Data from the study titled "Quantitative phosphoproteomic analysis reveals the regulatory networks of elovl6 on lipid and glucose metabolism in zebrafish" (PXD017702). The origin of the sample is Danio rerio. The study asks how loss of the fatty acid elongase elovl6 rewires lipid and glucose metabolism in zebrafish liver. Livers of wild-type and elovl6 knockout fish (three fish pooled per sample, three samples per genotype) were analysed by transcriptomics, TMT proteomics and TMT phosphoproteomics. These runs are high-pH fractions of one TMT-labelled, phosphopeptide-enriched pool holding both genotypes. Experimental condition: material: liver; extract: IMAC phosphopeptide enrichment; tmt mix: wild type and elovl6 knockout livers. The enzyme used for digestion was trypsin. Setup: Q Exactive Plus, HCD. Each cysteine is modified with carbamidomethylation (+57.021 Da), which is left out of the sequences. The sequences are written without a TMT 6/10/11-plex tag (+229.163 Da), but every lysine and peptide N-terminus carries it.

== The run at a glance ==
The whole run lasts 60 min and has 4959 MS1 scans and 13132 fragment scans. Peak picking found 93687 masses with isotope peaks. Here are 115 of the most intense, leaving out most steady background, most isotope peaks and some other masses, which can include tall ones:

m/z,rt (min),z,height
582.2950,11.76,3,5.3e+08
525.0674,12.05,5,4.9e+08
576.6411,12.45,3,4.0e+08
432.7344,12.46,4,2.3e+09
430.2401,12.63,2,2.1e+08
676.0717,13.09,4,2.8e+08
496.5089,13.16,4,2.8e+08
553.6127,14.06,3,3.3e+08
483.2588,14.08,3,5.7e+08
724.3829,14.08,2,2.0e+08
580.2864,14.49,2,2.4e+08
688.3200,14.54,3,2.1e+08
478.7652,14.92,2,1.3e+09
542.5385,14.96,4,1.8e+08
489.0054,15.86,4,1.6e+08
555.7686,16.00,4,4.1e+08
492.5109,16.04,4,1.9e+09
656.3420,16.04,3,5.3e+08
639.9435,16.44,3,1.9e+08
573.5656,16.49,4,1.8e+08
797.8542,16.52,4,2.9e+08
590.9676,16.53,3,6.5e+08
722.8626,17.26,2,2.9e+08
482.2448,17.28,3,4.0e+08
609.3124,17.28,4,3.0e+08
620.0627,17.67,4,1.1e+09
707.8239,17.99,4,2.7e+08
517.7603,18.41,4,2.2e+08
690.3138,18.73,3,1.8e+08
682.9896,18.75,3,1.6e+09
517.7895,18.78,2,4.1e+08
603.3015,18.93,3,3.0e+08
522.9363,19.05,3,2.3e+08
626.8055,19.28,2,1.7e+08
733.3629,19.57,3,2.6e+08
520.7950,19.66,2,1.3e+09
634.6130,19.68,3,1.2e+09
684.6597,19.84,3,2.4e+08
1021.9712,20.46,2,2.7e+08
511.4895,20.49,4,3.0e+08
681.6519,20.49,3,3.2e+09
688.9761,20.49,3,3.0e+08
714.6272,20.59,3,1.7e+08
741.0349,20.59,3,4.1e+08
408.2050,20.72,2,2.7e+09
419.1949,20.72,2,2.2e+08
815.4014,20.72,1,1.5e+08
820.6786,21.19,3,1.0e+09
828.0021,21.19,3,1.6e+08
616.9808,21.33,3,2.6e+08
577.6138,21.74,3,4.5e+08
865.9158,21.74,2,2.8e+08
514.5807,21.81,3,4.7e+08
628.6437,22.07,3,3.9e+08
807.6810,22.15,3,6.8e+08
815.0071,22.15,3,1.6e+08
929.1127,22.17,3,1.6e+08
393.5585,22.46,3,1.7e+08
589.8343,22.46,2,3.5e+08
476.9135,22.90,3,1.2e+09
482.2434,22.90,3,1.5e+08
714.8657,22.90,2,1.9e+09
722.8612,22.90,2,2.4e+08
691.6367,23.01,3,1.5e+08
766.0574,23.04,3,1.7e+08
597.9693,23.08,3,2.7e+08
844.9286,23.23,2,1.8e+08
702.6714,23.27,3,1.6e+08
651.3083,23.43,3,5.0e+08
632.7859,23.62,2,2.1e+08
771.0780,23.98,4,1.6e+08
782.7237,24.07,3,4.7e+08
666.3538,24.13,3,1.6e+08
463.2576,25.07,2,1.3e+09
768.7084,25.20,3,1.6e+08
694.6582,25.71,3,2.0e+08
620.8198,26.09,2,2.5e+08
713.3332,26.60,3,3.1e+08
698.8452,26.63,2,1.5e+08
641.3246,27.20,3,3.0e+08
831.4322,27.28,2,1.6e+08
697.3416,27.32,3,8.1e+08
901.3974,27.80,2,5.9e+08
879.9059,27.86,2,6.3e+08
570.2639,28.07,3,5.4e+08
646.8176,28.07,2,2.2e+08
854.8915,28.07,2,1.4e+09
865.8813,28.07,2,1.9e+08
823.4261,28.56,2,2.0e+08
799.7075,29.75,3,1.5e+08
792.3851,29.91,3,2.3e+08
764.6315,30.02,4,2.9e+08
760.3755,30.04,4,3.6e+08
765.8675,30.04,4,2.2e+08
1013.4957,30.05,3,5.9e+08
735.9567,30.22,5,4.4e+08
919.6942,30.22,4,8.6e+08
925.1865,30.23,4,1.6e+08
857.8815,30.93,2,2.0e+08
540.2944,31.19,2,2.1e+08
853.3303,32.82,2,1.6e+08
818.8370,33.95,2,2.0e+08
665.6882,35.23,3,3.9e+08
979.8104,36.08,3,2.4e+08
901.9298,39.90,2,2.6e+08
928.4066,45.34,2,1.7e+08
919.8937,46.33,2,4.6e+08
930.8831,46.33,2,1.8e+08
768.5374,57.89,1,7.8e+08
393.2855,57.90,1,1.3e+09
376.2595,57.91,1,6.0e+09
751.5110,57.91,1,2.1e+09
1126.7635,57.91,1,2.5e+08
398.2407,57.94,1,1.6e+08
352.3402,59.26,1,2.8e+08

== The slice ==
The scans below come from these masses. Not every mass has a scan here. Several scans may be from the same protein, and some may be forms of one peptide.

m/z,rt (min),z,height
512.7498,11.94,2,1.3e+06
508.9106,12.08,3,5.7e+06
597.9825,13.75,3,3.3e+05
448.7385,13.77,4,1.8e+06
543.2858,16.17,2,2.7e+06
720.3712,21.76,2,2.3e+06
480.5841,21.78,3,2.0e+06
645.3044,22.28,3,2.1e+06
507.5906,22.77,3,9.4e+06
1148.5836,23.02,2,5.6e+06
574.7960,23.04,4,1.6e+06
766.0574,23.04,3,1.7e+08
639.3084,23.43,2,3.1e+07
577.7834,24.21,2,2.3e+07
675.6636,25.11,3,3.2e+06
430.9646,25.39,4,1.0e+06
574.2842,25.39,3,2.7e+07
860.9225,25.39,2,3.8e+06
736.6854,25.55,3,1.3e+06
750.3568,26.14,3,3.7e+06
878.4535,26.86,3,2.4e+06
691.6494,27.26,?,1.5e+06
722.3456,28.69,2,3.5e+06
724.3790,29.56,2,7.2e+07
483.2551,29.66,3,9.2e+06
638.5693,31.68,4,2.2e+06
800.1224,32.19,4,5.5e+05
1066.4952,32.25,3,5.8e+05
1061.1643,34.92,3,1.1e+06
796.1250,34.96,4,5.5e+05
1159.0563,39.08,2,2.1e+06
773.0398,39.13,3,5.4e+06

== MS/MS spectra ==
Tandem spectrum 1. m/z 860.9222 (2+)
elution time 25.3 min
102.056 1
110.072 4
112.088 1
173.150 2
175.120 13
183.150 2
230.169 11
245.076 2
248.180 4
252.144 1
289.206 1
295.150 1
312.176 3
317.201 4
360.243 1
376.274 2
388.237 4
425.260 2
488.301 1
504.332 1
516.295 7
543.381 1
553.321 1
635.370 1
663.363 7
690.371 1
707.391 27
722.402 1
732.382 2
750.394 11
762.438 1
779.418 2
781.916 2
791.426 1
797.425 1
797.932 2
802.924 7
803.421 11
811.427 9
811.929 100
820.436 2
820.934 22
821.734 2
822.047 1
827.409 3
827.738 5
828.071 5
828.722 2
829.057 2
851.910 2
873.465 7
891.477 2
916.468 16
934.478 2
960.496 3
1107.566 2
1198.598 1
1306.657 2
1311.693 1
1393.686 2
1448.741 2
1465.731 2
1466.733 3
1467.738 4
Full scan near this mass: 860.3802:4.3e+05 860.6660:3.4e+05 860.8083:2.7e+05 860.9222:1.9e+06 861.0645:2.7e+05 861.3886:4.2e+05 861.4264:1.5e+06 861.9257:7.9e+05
Peak identities: y1 175.120, y2 312.176, y3 425.260, y4 553.321, y6 707.391, b1 317.201, b2 388.237, b3 516.295, b4 663.363, b5 750.394, y2-17 295.150, y6-17 690.371, y8-98 873.465, y9-98 960.496, y10-98 1107.566, y12-98 1306.657, b5-18 732.382, b7-98 916.468, b10-98 1198.598, b11-98 1311.693, b12-98 1448.741, a1 289.206, a2 360.243, a3 488.301, a4 635.370, a5 722.402, prec-98^2 811.929, prec-18^2 851.910, Imm-H 110.072, Imm-R-17 112.088, intact tag 230.169
ID: SAQFSPS[Phospho]PGQIHR - probable; else SAQFS[Phospho]PSPGQIHR - unlikely
Localization is not certain.
From: Uncharacterized protein crybg1a isoform X1 (crybg1a, A0ACD6B641)

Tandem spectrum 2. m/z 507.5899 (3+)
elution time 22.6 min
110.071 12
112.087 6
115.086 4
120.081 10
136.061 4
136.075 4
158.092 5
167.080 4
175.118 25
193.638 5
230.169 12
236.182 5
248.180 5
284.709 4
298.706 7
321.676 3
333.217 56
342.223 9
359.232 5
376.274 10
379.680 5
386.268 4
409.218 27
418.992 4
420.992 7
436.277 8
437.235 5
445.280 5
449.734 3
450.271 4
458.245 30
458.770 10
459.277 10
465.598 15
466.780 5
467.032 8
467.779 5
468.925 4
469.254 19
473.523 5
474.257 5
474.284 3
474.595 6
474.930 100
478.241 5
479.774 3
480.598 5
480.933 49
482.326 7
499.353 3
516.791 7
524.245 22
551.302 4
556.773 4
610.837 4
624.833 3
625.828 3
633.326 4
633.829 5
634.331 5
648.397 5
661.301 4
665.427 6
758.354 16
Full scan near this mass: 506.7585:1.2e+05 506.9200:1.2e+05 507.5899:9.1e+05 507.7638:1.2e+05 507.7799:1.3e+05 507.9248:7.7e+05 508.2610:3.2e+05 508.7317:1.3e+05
Peak identities: no ion series assigned
ID: no confident match

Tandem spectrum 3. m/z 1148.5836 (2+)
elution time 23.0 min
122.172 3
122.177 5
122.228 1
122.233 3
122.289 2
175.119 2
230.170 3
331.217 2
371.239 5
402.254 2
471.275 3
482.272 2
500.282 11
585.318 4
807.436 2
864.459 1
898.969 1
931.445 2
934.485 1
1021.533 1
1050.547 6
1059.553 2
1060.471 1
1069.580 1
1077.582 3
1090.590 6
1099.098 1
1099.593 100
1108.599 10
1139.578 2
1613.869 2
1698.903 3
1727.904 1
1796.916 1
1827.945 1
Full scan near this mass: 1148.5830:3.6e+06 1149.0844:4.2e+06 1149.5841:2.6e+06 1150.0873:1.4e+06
Peak identities: y1 175.119, y3 371.239, y4 500.282, y8 931.445, y12 1613.869, y12^2 807.436, y13 1727.904, y13^2 864.459, b1 331.217, b2 402.254, y4-18 482.272, y14-98^2 898.969, y15-98^2 934.485, b3-98 471.275, b4-98 585.318, b12-98 1698.903, b13-98 1827.945, prec-98^2 1099.593, prec-18^2 1139.578, intact tag 230.170
ID: TAS[Phospho]NPKVETSQDEPVR - confident
From: Phosphatidylinositol 4-kinase beta (pi4kb, Q49GP3)

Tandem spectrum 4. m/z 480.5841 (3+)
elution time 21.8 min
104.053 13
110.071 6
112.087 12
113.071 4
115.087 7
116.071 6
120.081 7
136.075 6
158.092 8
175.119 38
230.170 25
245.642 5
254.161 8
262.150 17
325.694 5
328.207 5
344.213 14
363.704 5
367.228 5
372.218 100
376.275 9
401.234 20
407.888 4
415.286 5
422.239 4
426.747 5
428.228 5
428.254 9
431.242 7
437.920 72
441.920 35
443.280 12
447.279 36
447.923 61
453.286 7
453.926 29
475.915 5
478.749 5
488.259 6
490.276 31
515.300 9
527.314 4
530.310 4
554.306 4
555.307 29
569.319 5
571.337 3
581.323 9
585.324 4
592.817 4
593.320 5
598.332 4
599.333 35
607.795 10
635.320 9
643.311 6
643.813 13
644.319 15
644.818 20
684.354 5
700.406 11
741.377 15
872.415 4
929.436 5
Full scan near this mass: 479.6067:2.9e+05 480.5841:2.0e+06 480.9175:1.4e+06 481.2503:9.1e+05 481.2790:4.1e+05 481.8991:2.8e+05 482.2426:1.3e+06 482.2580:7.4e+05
Peak identities: y1 175.119, y4 490.276, y4^2 245.642, y6^2 372.218, b1 344.213, b2 443.280, b3 530.310, y1-17 158.092, y6-17^2 363.704, b4-98 599.333, b6-98^2 426.747, a2 415.286, prec-98^3 447.923, int PRPFA 569.319, Imm-R-17 112.087, Imm-F 120.081, intact tag 230.170
ID: NVSS[Phospho]PRPFAR - confident
From: Bis(5'-adenosyl)-triphosphatase enpp4 (enpp4, Q566N0)

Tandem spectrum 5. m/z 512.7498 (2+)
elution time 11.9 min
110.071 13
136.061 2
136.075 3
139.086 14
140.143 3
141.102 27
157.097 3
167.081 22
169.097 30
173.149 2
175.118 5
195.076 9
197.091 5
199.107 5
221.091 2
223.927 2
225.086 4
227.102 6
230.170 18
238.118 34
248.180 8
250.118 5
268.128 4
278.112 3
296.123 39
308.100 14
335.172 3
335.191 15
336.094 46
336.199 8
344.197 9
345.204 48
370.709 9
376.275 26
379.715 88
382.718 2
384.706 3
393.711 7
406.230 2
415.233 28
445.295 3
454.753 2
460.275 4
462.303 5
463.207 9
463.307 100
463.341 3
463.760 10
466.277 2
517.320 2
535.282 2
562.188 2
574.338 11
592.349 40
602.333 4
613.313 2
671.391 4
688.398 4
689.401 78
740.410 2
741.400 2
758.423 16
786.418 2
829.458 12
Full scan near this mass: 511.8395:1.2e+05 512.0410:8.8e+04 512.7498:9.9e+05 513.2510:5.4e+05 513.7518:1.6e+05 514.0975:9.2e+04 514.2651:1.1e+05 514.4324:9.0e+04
Peak identities: no ion series assigned
ID: none found

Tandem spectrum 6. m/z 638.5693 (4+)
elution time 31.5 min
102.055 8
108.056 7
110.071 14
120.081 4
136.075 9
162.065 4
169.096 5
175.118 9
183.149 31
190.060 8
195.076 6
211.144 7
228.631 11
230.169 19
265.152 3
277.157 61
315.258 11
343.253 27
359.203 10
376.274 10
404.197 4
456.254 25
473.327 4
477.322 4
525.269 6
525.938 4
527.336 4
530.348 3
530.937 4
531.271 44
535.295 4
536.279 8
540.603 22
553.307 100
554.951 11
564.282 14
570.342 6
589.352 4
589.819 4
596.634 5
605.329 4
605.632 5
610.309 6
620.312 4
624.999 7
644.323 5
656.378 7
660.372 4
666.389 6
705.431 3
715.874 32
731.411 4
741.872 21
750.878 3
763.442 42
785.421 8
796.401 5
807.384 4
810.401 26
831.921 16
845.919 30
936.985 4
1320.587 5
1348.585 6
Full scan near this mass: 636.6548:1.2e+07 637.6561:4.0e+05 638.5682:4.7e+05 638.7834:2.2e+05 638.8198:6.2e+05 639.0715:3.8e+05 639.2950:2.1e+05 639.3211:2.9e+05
Peak identities: y1 175.118, y3 359.203, y4 456.254, y4^2 228.631, y5 553.307, y5^2 277.157, y6 666.389, y7 763.442, b1 343.253, b3 527.336, b4 656.378, b5 785.421, b8^2 610.309, y5-18 535.295, y5-17 536.279, b11-98^2 741.872, b12-98^2 810.401, b13-98^2 845.919, a1 315.258, int AP 169.096, int PI-28 183.149, int PI 211.144, Imm-E 102.055, Imm-H 110.071, Imm-Y 136.075, intact tag 230.169
ID: IPSEEYDRPPS[Phospho]HAPIPPPSR - confident
From: Coxsackievirus and adenovirus receptor homolog (cxadr, Q90Y50)

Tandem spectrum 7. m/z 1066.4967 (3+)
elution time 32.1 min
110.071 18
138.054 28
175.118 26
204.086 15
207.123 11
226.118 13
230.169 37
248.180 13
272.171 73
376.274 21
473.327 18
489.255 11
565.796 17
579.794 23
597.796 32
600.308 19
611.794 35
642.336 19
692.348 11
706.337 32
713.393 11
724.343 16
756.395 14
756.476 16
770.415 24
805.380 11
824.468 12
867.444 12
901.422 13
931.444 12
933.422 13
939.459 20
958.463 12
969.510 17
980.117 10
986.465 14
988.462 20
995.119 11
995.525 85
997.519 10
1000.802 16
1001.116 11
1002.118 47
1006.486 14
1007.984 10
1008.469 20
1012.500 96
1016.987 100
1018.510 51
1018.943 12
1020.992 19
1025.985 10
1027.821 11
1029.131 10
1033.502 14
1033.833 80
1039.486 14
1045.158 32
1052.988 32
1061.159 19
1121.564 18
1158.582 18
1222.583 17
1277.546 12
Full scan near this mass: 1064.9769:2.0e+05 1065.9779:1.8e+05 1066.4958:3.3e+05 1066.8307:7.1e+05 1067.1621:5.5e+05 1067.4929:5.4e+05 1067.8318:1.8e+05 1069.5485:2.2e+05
Peak identities: y1 175.118, y2 272.171, y5 600.308, y6 713.393, y7 770.415, y9 995.525, b6 706.337, b8 931.444, b9 988.462, b11 1222.583, b11^2 611.794, b13^2 724.343, b17^2 933.422, y9-18^2 489.255, y11-98 1121.564, y18-98^2 939.459, y19-98^2 1007.984, b6-64 642.336, b8-64 867.444, b11-64 1158.582, b20-98^2 1052.988, prec-98^3 1033.833, prec-64^3 1045.158, Imm-H 110.071, intact tag 230.169
ID: GGGM[Oxidation]GTPQGPHPQGMTELGS[Phospho]PQGLAQEPR - confident
From: Insulin-like growth factor 2 mRNA-binding protein 1 (igf2bp1, Q08CK7)

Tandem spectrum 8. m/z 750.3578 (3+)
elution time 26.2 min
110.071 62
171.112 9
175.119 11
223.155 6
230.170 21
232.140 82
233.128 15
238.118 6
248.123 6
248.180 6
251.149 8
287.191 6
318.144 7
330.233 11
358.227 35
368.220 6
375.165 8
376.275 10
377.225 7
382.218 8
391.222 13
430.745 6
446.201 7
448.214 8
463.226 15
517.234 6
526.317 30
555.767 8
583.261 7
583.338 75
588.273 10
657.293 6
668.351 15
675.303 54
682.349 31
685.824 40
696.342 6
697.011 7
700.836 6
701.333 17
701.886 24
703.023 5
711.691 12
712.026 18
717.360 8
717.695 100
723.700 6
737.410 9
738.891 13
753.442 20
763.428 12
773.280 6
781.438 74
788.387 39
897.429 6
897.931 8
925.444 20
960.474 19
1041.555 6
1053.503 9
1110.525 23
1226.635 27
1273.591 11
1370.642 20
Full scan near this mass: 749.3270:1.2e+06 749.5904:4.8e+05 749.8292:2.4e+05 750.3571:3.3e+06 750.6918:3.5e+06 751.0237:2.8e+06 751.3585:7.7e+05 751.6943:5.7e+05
Peak identities: y1 175.119, y2 232.140, y4 448.214, y7 773.280, b1 287.191, b2 358.227, b4 526.317, b5 583.338, b7 781.438, b9 1041.555, b12 1226.635, b13^2 682.349, b14^2 738.891, y5-98 517.234, y6-98 588.273, y7-98 675.303, y8-98 788.387, y9-98 925.444, y9-98^2 463.226, y11-98 1053.503, y12-98 1110.525, y12-98^2 555.767, y13-98 1273.591, y14-98 1370.642, y14-98^2 685.824, y19-98^2 897.429, b7-18 763.428, b19-98^2 960.474, a2 330.233, a7 753.442, prec-98^3 717.695, int HL-28 223.155, int HL 251.149, int PYG 318.144, int PYGG 375.165, int PYGGA 446.201, int PYGGAH 583.261, Imm-H 110.071, intact tag 230.170, y19-98^2 13C 897.931
ID: GAPAGPTPYGGAHLSAS[Phospho]TDGR - probable
From: ARF GTPase-activating protein GIT1 isoform X1 (git1, A0A0R4IPR8)

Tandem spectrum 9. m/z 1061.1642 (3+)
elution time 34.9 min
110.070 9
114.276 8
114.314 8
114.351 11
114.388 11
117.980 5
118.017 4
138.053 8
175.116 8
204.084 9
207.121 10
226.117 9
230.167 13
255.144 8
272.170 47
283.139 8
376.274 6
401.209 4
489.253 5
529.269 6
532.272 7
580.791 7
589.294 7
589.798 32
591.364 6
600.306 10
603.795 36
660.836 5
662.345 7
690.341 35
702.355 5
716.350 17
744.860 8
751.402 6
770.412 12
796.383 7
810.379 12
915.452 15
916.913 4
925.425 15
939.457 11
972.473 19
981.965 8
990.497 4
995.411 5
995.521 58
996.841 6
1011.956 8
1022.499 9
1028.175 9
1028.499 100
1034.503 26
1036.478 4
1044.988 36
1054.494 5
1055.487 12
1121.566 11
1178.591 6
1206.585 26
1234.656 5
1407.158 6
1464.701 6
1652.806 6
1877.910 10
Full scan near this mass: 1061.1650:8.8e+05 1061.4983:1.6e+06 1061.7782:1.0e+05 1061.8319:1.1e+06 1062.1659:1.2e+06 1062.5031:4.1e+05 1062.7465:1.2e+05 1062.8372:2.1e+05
Compared with scan 7, this peptide measures about 16.00 Da lighter. The peaks in common include scan 7's y1, y2, y5, y7 and y9. Shifted by that mass, divided by the ion's charge: scan 7's b6 to 690.341, b8 to 915.452, b9 to 972.473, b11 to 1206.585, b11^2 to 603.795.
Peak identities: y1 175.116, y2 272.170, y3 401.209, y4 529.269, y5 600.306, y7 770.412, y9 995.521, b4 532.272, b5 589.294, b6 690.341, b8 915.452, b9 972.473, b11 1206.585, b11^2 603.795, b13^2 716.350, b14^2 744.860, b15^2 810.379, b17^2 925.425, b18^2 981.965, y2-17 255.144, y11-98 1121.566, y12-98 1234.656, y16-98 1652.806, y18-98 1877.910, y18-98^2 939.457, b17-17^2 916.913, b20-98^2 1044.988, a6 662.345, a11 1178.591, prec-98^3 1028.499, prec-17^3 1055.487, int PQ 226.117, int PQG 283.139, Imm-H 110.070, intact tag 230.167
ID: GGGMGTPQGPHPQGMTELGS[Phospho]PQGLAQEPR - confident
From: Insulin-like growth factor 2 mRNA-binding protein 1 (igf2bp1, Q08CK7)

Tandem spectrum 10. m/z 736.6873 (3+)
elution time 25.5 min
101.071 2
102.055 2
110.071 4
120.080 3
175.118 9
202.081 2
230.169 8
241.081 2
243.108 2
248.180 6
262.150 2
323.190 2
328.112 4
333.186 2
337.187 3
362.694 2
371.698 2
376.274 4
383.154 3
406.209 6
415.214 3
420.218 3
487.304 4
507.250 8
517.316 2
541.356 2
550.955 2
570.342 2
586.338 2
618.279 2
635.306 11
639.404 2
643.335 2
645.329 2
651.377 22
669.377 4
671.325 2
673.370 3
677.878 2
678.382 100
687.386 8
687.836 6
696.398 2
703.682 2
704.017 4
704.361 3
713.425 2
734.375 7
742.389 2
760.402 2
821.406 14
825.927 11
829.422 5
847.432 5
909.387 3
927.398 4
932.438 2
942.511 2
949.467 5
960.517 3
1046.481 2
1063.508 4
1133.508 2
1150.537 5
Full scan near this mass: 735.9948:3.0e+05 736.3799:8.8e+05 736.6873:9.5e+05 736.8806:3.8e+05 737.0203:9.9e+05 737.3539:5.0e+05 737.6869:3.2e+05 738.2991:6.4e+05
Peak identities: y1 175.118, y2 262.150, y3 333.186, y4 420.218, y5 507.250, y6 635.306, y7 734.375, y8 821.406, y9 949.467, y10 1063.508, y11 1150.537, b3 517.316, y6-17 618.279, y9-17 932.438, y10-17 1046.481, y11-17 1133.508, b4-98 586.338, b5-98 673.370, b6-98 760.402, b7-98 847.432, b7-18 927.398, b8-98 960.517, prec-98^3 704.017, Imm-Q 101.071, intact tag 230.169
ID: SSLS[Phospho]SSSLSNQSVQSSASR - possible; else SSLSS[Phospho]SSLSNQSVQSSASR - unlikely
Localization is not certain.
From: CREB-regulated transcription coactivator 2 (crtc2, E7FDT8)

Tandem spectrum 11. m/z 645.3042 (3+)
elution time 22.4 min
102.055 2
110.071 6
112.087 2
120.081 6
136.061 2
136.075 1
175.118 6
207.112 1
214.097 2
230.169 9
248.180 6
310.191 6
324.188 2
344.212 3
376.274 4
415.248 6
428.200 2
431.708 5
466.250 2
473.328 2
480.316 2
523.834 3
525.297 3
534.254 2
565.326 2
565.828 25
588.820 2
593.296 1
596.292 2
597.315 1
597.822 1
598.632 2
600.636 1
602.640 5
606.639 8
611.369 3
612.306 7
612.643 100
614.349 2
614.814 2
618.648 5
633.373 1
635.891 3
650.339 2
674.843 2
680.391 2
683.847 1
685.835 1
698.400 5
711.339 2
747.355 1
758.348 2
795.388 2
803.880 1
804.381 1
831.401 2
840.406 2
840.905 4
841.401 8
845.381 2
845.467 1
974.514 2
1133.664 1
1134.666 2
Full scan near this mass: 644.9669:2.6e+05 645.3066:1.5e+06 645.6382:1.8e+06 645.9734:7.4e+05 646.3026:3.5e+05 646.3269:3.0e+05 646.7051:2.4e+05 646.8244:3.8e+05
Peak identities: no ion series assigned
ID: none found

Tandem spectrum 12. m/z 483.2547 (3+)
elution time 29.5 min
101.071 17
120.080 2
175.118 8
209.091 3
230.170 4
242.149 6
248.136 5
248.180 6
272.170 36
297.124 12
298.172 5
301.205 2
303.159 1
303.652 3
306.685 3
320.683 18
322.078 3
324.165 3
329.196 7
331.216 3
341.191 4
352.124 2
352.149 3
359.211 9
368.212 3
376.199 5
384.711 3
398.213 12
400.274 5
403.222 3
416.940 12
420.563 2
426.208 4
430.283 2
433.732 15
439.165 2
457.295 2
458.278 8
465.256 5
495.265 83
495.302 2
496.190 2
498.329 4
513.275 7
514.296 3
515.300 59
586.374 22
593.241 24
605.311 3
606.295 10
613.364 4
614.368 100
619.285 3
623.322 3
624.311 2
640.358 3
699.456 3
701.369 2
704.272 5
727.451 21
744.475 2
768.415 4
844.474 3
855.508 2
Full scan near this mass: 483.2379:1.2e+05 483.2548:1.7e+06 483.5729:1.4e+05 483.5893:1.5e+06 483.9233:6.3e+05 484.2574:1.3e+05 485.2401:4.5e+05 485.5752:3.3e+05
Peak identities: y1 175.118, y2 272.170, y3 439.165, y4 496.190, y5 593.241, y5^2 297.124, b1 359.211, b2 458.278, b3 515.300, b4 614.368, b5 727.451, b6 855.508, y3-98 341.191, y4-98 398.213, y5-98 495.265, y5-98^2 248.136, y6-98 623.322, y6-17 704.272, y6-18^2 352.149, a1 331.216, a2 430.283, a4 586.374, a5 699.456, int LQ 242.149, int PGS[Phospho] 322.078, Imm-Q 101.071, intact tag 230.170
ID: EVGVLQPGS[Phospho]PR - confident
From: Uncharacterized protein crybg1a isoform X1 (crybg1a, A0ACD6B641)

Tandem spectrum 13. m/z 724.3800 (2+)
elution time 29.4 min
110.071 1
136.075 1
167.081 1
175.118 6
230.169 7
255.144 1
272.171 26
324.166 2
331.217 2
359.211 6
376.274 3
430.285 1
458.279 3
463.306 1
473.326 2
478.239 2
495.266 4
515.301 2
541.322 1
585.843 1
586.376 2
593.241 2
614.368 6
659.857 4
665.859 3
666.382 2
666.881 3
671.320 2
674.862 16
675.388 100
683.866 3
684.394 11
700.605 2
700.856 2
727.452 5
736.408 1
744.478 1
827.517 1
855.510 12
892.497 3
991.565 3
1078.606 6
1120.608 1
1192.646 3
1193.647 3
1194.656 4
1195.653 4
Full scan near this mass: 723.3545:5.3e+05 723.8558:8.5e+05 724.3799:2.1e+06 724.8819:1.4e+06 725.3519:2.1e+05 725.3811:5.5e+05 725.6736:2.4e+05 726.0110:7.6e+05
Same neutral mass as scan 12, at another charge and at about the same time. Shared peaks include scan 12's b2, b3, b4, b5, b6, y1, y2 and y5.
Peak identities: y1 175.118, y2 272.171, y5 593.241, b1 359.211, b2 458.279, b3 515.301, b4 614.368, b5 727.452, b6 855.510, y2-17 255.144, y5-98 495.266, y7-98 736.408, y9-98 892.497, b8-18 991.565, b9-98 1078.606, a1 331.217, a2 430.285, a4 586.376, a6 827.517, prec-98^2 675.388, intact tag 230.169
ID: EVGVLQPGS[Phospho]PR - confident
From: Uncharacterized protein crybg1a isoform X1 (crybg1a, A0ACD6B641)

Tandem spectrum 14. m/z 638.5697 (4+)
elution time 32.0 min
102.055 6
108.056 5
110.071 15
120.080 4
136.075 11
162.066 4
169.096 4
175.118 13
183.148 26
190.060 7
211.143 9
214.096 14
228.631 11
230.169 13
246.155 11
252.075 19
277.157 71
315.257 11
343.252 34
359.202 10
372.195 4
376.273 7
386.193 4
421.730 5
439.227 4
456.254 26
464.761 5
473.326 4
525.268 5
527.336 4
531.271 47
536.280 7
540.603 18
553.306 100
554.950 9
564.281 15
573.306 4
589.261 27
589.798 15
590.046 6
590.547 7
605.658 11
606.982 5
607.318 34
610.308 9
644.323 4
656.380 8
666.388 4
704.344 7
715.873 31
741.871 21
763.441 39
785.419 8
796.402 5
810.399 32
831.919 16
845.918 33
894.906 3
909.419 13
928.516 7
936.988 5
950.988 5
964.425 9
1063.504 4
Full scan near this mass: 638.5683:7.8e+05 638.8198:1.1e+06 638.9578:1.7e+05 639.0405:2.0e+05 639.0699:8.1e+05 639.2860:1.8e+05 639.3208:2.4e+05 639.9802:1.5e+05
Same precursor as scan 6. The peaks in common include scan 6's y1, y3, y4, y4^2, y5, y5^2, y6 and y7.
Peak identities: y1 175.118, y3 359.202, y4 456.254, y4^2 228.631, y5 553.306, y5^2 277.157, y6 666.388, y7 763.441, b1 343.252, b3 527.336, b4 656.380, b5 785.419, b7 1063.504, b8^2 610.308, b13^2 894.906, y4-17 439.227, y5-17 536.280, b11-98^2 741.871, b12-98^2 810.399, b13-98^2 845.918, b15-98^2 950.988, a1 315.257, int AP 169.096, int PI-28 183.148, int PI 211.143, Imm-E 102.055, Imm-H 110.071, Imm-Y 136.075, intact tag 230.169
ID: IPSEEYDRPPS[Phospho]HAPIPPPSR - confident
From: Coxsackievirus and adenovirus receptor homolog (cxadr, Q90Y50)

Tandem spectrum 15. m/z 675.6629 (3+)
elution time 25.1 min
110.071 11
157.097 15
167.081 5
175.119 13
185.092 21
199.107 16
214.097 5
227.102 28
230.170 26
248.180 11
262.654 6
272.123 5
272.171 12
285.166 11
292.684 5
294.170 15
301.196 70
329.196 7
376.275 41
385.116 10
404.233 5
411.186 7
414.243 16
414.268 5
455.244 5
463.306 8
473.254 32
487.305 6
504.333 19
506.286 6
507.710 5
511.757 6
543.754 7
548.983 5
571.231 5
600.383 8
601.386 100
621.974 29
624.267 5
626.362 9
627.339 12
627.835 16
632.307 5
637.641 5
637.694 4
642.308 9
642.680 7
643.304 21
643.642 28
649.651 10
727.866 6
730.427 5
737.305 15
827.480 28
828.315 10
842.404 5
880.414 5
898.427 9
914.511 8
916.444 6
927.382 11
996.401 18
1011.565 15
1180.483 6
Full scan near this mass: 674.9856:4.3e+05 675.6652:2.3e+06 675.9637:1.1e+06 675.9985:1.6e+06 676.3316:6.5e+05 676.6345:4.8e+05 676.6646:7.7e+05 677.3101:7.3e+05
Peak identities: y1 376.275, y2 504.333, y3 601.386, y3^2 301.196, y4 730.427, y5 827.480, y5^2 414.243, y6 914.511, y7 1011.565, y7^2 506.286, b2 404.233, b3 571.231, b5 828.315, b6 927.382, y2-17 487.305, y3-17^2 292.684, b3-98 473.254, b7-98 916.444, b7-18 996.401, b9-18 1180.483, int SP-28 157.097, int SP-18 167.081, int SP 185.092, int PE-28 199.107, int PE 227.102, int SPS 272.123, int PSPE 411.186, intact tag 230.170
ID: SSS[Phospho]PCVSPSPEPQK - probable
From: HMG box transcription factor BBX isoform X1 (bbx, A0AC58GMY1)

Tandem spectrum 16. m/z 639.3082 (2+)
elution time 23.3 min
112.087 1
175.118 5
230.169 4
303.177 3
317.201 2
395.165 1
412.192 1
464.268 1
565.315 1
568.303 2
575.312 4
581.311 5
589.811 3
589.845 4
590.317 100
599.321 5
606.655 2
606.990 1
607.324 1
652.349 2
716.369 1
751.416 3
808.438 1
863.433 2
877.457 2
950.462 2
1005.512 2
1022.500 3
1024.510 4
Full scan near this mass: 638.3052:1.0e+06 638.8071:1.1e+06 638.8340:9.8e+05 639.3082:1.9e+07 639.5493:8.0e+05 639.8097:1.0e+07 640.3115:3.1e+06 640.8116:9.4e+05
Peak identities: y1 175.118, y2 303.177, b1 317.201, b2 464.268, b3 565.315, b4 652.349, b5 751.416, b6 808.438, y7-98 716.369, y8-98 863.433, b7-98 877.457, b8-98 1005.512, prec-98^2 590.317, Imm-R-17 112.087, intact tag 230.169
ID: SFTSVGS[Phospho]QR - confident
From: Coxsackievirus and adenovirus receptor homolog (cxadr, Q90Y50)

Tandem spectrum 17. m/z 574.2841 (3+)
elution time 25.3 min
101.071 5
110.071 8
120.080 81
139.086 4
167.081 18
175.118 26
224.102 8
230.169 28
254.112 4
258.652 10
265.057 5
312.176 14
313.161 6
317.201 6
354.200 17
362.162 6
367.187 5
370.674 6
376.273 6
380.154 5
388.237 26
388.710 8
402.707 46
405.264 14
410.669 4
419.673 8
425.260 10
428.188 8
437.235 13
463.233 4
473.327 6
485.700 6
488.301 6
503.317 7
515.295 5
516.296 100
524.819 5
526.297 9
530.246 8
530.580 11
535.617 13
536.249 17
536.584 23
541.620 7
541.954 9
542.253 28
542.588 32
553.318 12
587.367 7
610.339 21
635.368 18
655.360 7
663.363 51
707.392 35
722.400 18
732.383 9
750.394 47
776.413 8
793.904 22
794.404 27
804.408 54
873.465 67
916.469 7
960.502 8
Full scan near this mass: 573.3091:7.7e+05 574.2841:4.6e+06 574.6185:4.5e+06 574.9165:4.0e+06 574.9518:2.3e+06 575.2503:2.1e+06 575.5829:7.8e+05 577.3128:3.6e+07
Same neutral mass as scan 1, at another charge and at about the same time. Shared peaks include scan 1's b3, b4, b5, y1, y2, y3, y4 and y6.
Peak identities: y1 175.118, y2 312.176, y3 425.260, y4 553.318, y5 610.339, y6 707.392, y6^2 354.200, b1 317.201, b2 388.237, b3 516.296, b4 663.363, b5 750.394, y7-98 776.413, y7-98^2 388.710, y8-98 873.465, y8-98^2 437.235, y9-98 960.502, b5-18 732.383, b7-98 916.469, a3 488.301, a4 635.368, a5 722.400, prec-98^3 541.620, int PS[Phospho] 265.057, Imm-Q 101.071, Imm-H 110.071, Imm-F 120.080, intact tag 230.169, prec-98^3 13C 541.954
ID: SAQFSPS[Phospho]PGQIHR - confident
From: Uncharacterized protein crybg1a isoform X1 (crybg1a, A0ACD6B641)

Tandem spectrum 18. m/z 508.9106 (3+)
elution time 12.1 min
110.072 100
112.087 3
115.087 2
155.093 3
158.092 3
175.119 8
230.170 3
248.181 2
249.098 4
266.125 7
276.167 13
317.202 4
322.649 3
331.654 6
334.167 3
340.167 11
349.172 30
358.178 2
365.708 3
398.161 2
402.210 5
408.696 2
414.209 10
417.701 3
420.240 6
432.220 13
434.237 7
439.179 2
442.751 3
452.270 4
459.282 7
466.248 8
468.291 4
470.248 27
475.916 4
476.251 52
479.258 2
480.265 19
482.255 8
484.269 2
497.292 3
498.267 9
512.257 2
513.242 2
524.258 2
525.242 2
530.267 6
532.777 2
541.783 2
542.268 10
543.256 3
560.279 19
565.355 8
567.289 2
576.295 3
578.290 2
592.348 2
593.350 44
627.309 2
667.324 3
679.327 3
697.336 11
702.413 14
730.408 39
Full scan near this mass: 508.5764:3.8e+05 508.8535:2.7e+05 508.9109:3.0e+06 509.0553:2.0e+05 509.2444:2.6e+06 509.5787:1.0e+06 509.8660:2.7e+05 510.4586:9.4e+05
Peak identities: y1 175.119, y2 276.167, y6^2 398.161, b1 317.202, b2 480.265, b3 593.350, b4 730.408, b4^2 365.708, b5^2 434.237, b6^2 498.267, b7^2 541.783, y1-17 158.092, y4-98 432.220, y5-98 560.279, y6-98 697.336, y6-98^2 349.172, y7-98^2 417.701, b7-18^2 532.777, b8-98^2 576.295, a2 452.270, a3 565.355, a4 702.413, prec-98^3 476.251, int HQ 266.125, Imm-H 110.072, Imm-R-17 112.087, intact tag 230.170
ID: SYLHHQSS[Phospho]TR - likely; else SYLHHQS[Phospho]STR - unlikely
Localization is not certain.
From: Neogenin (neo1a, A0A8M3AUL1)

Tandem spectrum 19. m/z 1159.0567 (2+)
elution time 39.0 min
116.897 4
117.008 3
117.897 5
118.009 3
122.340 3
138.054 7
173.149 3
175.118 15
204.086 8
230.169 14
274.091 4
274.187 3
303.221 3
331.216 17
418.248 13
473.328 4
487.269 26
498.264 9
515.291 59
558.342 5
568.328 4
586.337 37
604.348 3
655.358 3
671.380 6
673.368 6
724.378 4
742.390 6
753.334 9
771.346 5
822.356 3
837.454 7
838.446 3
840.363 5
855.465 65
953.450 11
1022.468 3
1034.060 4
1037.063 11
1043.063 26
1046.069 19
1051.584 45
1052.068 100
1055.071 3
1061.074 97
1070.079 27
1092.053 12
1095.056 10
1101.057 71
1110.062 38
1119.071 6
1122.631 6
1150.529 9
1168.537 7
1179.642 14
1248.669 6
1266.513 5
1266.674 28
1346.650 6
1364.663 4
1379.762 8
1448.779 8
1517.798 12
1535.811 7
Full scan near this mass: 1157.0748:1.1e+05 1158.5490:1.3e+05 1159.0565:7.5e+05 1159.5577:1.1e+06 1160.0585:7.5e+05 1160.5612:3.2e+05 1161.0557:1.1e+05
Peak identities: y1 175.118, y2 274.187, y5 515.291, y7 671.380, y9 855.465, y11 1051.584, y12 1122.631, y13 1179.642, y14 1266.674, y15 1379.762, b1 331.216, b2 418.248, b5 771.346, b10 1266.513, y5-17 498.264, y9-18 837.454, y9-17 838.446, y14-18 1248.669, y16-98 1448.779, y17-98 1535.811, b3-98 487.269, b4-98 586.337, b5-98 673.368, b5-18 753.334, b6-98 840.363, b7-98 953.450, b10-98 1168.537, b12-98 1364.663, a1 303.221, prec-98^2 1110.062, prec-17^2 1150.529, intact tag 230.169
ID: TSS[Phospho]VSS[Phospho]ISGAPVPSGVPGSVR - probable; else TSSVS[Phospho]S[Phospho]ISGAPVPSGVPGSVR - unlikely
Localization is not certain.
From: Nuclear envelope pore membrane protein POM 121 (pom121, F1R543)

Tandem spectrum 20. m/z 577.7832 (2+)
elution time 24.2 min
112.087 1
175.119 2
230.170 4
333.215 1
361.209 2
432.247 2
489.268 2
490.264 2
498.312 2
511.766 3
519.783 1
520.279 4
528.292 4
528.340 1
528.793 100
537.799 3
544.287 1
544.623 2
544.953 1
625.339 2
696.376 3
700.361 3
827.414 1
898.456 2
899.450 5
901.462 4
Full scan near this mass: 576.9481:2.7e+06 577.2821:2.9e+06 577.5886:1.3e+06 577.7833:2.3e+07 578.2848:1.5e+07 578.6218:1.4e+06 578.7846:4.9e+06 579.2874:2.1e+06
Peak identities: y1 175.119, b1 361.209, b2 432.247, b3 489.268, b5 700.361, y6-98 625.339, y7-98 696.376, a1 333.215, prec-98^2 528.793, Imm-R-17 112.087, intact tag 230.170
ID: MAGPNLS[Phospho]R - confident
From: Coxsackievirus and adenovirus receptor homolog (cxadr, Q90Y50)

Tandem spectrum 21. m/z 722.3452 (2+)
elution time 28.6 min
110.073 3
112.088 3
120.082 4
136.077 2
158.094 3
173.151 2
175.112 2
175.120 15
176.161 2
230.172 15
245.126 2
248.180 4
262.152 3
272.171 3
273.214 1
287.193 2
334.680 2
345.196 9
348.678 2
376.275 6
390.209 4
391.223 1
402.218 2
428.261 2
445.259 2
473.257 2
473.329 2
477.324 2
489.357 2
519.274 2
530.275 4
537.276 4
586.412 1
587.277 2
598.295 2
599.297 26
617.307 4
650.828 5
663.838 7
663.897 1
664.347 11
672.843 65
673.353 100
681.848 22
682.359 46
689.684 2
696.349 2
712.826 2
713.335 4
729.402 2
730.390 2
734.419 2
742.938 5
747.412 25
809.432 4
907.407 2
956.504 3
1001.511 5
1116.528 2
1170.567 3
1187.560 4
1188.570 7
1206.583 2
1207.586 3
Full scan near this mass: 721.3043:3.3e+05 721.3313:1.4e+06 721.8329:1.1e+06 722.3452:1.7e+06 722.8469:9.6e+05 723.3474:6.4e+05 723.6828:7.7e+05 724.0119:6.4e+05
Peak identities: y1 175.120, y2 262.152, y3 390.209, y4 537.276, y6 747.412, b1 345.196, b2 402.218, b3 473.257, b4 530.275, b7 907.407, y1-17 158.094, y2-17 245.126, y6-18 729.402, y6-17 730.390, y10-98 1001.511, b5-98 599.297, b6-98 696.349, b7-98 809.432, b8-98 956.504, a3 445.259, prec-98^2 673.353, prec-18^2 713.335, Imm-F 120.082, intact tag 230.172
ID: DGAGS[Phospho]PLFQSR - confident
From: Period circadian clock 1a (per1a, A0A0R4ICG0)

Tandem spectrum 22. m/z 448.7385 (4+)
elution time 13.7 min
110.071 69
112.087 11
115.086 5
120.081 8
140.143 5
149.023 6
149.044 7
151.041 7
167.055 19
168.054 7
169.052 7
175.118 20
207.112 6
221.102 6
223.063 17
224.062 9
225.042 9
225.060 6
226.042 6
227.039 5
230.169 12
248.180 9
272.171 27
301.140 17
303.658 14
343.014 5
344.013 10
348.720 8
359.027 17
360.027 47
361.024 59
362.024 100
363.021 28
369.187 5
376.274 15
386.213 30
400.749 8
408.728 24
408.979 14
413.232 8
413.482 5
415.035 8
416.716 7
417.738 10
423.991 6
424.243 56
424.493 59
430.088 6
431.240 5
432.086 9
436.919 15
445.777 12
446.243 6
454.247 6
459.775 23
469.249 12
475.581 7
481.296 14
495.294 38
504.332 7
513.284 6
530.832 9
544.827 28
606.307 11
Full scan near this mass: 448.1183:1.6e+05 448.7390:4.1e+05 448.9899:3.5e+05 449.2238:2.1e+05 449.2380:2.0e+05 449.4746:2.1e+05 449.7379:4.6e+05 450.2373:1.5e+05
Peak identities: y1 175.118, y3 386.213, b6^2 459.775, b7^2 495.294, b8^2 544.827, y3-17 369.187, y4-98 469.249, y5-98 606.307, y5-98^2 303.658, prec-98^4 424.243, Imm-H 110.071, Imm-R-17 112.087, intact tag 230.169, prec-98^4 13C 424.493
ID: LARPNHAVHT[Phospho]PNR - confident
From: Nuclear envelope pore membrane protein POM 121 (pom121, F1R543)

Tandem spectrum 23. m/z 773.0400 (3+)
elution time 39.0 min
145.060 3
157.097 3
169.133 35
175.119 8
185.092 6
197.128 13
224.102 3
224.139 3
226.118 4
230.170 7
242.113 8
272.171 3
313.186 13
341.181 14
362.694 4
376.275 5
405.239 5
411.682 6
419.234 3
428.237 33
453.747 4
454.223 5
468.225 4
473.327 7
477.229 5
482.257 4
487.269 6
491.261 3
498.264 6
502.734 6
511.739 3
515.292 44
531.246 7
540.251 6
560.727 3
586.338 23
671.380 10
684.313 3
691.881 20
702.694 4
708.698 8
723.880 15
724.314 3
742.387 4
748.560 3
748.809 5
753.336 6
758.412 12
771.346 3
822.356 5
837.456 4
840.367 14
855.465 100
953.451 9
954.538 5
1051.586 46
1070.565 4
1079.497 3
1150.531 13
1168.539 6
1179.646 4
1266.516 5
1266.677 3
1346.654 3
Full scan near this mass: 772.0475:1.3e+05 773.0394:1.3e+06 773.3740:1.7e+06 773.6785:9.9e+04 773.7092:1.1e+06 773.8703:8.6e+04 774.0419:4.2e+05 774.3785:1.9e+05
Peak identities: y1 175.119, y5 515.292, y7 671.380, y8 758.412, y9 855.465, y9^2 428.237, y10 954.538, y11 1051.586, y13 1179.646, y14 1266.677, b4 684.313, b5 771.346, b10 1266.516, y5-17 498.264, y9-18 837.456, y9-18^2 419.234, b3-98 487.269, b4-98 586.338, b5-18 753.336, b6-98 840.367, b7-98 953.451, b10-98 1168.539, int SG 145.060, int GV 157.097, int PV-28 169.133, int PS 185.092, int PV 197.128, int PSG-18 224.102, int GAP 226.118, int PSG 242.113, int VPSG 341.181, intact tag 230.170
ID: TS[Phospho]SVSS[Phospho]ISGAPVPSGVPGSVR - unlikely; else TSS[Phospho]VSS[Phospho]ISGAPVPSGVPGSVR - unlikely; else T[Phospho]SSVSS[Phospho]ISGAPVPSGVPGSVR - unlikely; else TS[Phospho]SVS[Phospho]SISGAPVPSGVPGSVR - unlikely
Localization is not certain.
From: Nuclear envelope pore membrane protein POM 121 (pom121, F1R543)

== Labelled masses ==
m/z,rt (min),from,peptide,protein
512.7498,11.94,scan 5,unlabelled,-
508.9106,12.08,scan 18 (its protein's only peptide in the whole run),SYLHHQSS[Phospho]TR (site uncertain),neo1a (rests on one peptide)
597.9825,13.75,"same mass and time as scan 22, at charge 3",LARPNHAVHT[Phospho]PNR,pom121
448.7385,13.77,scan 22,LARPNHAVHT[Phospho]PNR,pom121
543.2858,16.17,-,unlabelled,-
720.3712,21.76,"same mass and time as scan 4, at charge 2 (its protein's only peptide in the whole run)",NVSS[Phospho]PRPFAR,enpp4 (rests on one peptide)
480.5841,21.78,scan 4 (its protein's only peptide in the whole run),NVSS[Phospho]PRPFAR,enpp4 (rests on one peptide)
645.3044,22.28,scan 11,unlabelled,-
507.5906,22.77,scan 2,unlabelled,-
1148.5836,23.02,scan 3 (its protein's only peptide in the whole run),TAS[Phospho]NPKVETSQDEPVR,pi4kb (rests on one peptide)
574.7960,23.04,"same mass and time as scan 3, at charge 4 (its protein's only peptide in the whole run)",TAS[Phospho]NPKVETSQDEPVR,pi4kb (rests on one peptide)
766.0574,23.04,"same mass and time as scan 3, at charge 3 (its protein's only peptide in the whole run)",TAS[Phospho]NPKVETSQDEPVR,pi4kb (rests on one peptide)
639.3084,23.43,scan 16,SFTSVGS[Phospho]QR,cxadr
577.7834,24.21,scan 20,MAGPNLS[Phospho]R,cxadr
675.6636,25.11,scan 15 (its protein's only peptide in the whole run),SSS[Phospho]PCVSPSPEPQK,bbx (rests on one peptide)
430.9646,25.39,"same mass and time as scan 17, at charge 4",SAQFSPS[Phospho]PGQIHR,crybg1a
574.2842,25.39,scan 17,SAQFSPS[Phospho]PGQIHR,crybg1a
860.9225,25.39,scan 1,SAQFSPS[Phospho]PGQIHR (site uncertain),crybg1a
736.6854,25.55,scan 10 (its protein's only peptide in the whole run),SSLS[Phospho]SSSLSNQSVQSSASR (site uncertain),crtc2 (rests on one peptide)
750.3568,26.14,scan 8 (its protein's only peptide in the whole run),GAPAGPTPYGGAHLSAS[Phospho]TDGR,git1 (rests on one peptide)
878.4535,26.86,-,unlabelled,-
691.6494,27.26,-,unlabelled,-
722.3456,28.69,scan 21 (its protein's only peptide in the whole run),DGAGS[Phospho]PLFQSR,per1a (rests on one peptide)
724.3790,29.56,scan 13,EVGVLQPGS[Phospho]PR,crybg1a
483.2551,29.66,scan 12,EVGVLQPGS[Phospho]PR,crybg1a
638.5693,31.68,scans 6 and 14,IPSEEYDRPPS[Phospho]HAPIPPPSR,cxadr
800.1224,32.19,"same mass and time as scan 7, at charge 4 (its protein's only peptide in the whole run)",GGGM[Oxidation]GTPQGPHPQGMTELGS[Phospho]PQGLAQEPR,igf2bp1 (rests on one peptide)
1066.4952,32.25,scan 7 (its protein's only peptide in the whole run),GGGM[Oxidation]GTPQGPHPQGMTELGS[Phospho]PQGLAQEPR,igf2bp1 (rests on one peptide)
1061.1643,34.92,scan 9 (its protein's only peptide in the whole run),GGGMGTPQGPHPQGMTELGS[Phospho]PQGLAQEPR,igf2bp1 (rests on one peptide)
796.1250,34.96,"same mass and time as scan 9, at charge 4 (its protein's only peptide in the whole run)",GGGMGTPQGPHPQGMTELGS[Phospho]PQGLAQEPR,igf2bp1 (rests on one peptide)
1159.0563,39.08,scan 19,TSS[Phospho]VSS[Phospho]ISGAPVPSGVPGSVR (site uncertain),pom121
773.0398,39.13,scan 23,TS[Phospho]SVSS[Phospho]ISGAPVPSGVPGSVR (site uncertain),pom121

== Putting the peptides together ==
- Scans 1, 12, 13 and 17: 2 peptides of Uncharacterized protein crybg1a isoform X1 (crybg1a, A0ACD6B641). These scans cover residues 398-410 and 1000-1010 of its 2843 residues.
- Scans 6, 14, 16 and 20: 3 peptides of Coxsackievirus and adenovirus receptor homolog (cxadr, Q90Y50). These scans cover residues 297-305 and 327-354 of its 372 residues.
- Scans 19, 22 and 23: 2 peptides of Nuclear envelope pore membrane protein POM 121 (pom121, F1R543). These scans cover residues 167-179 and 359-379 of its 1201 residues.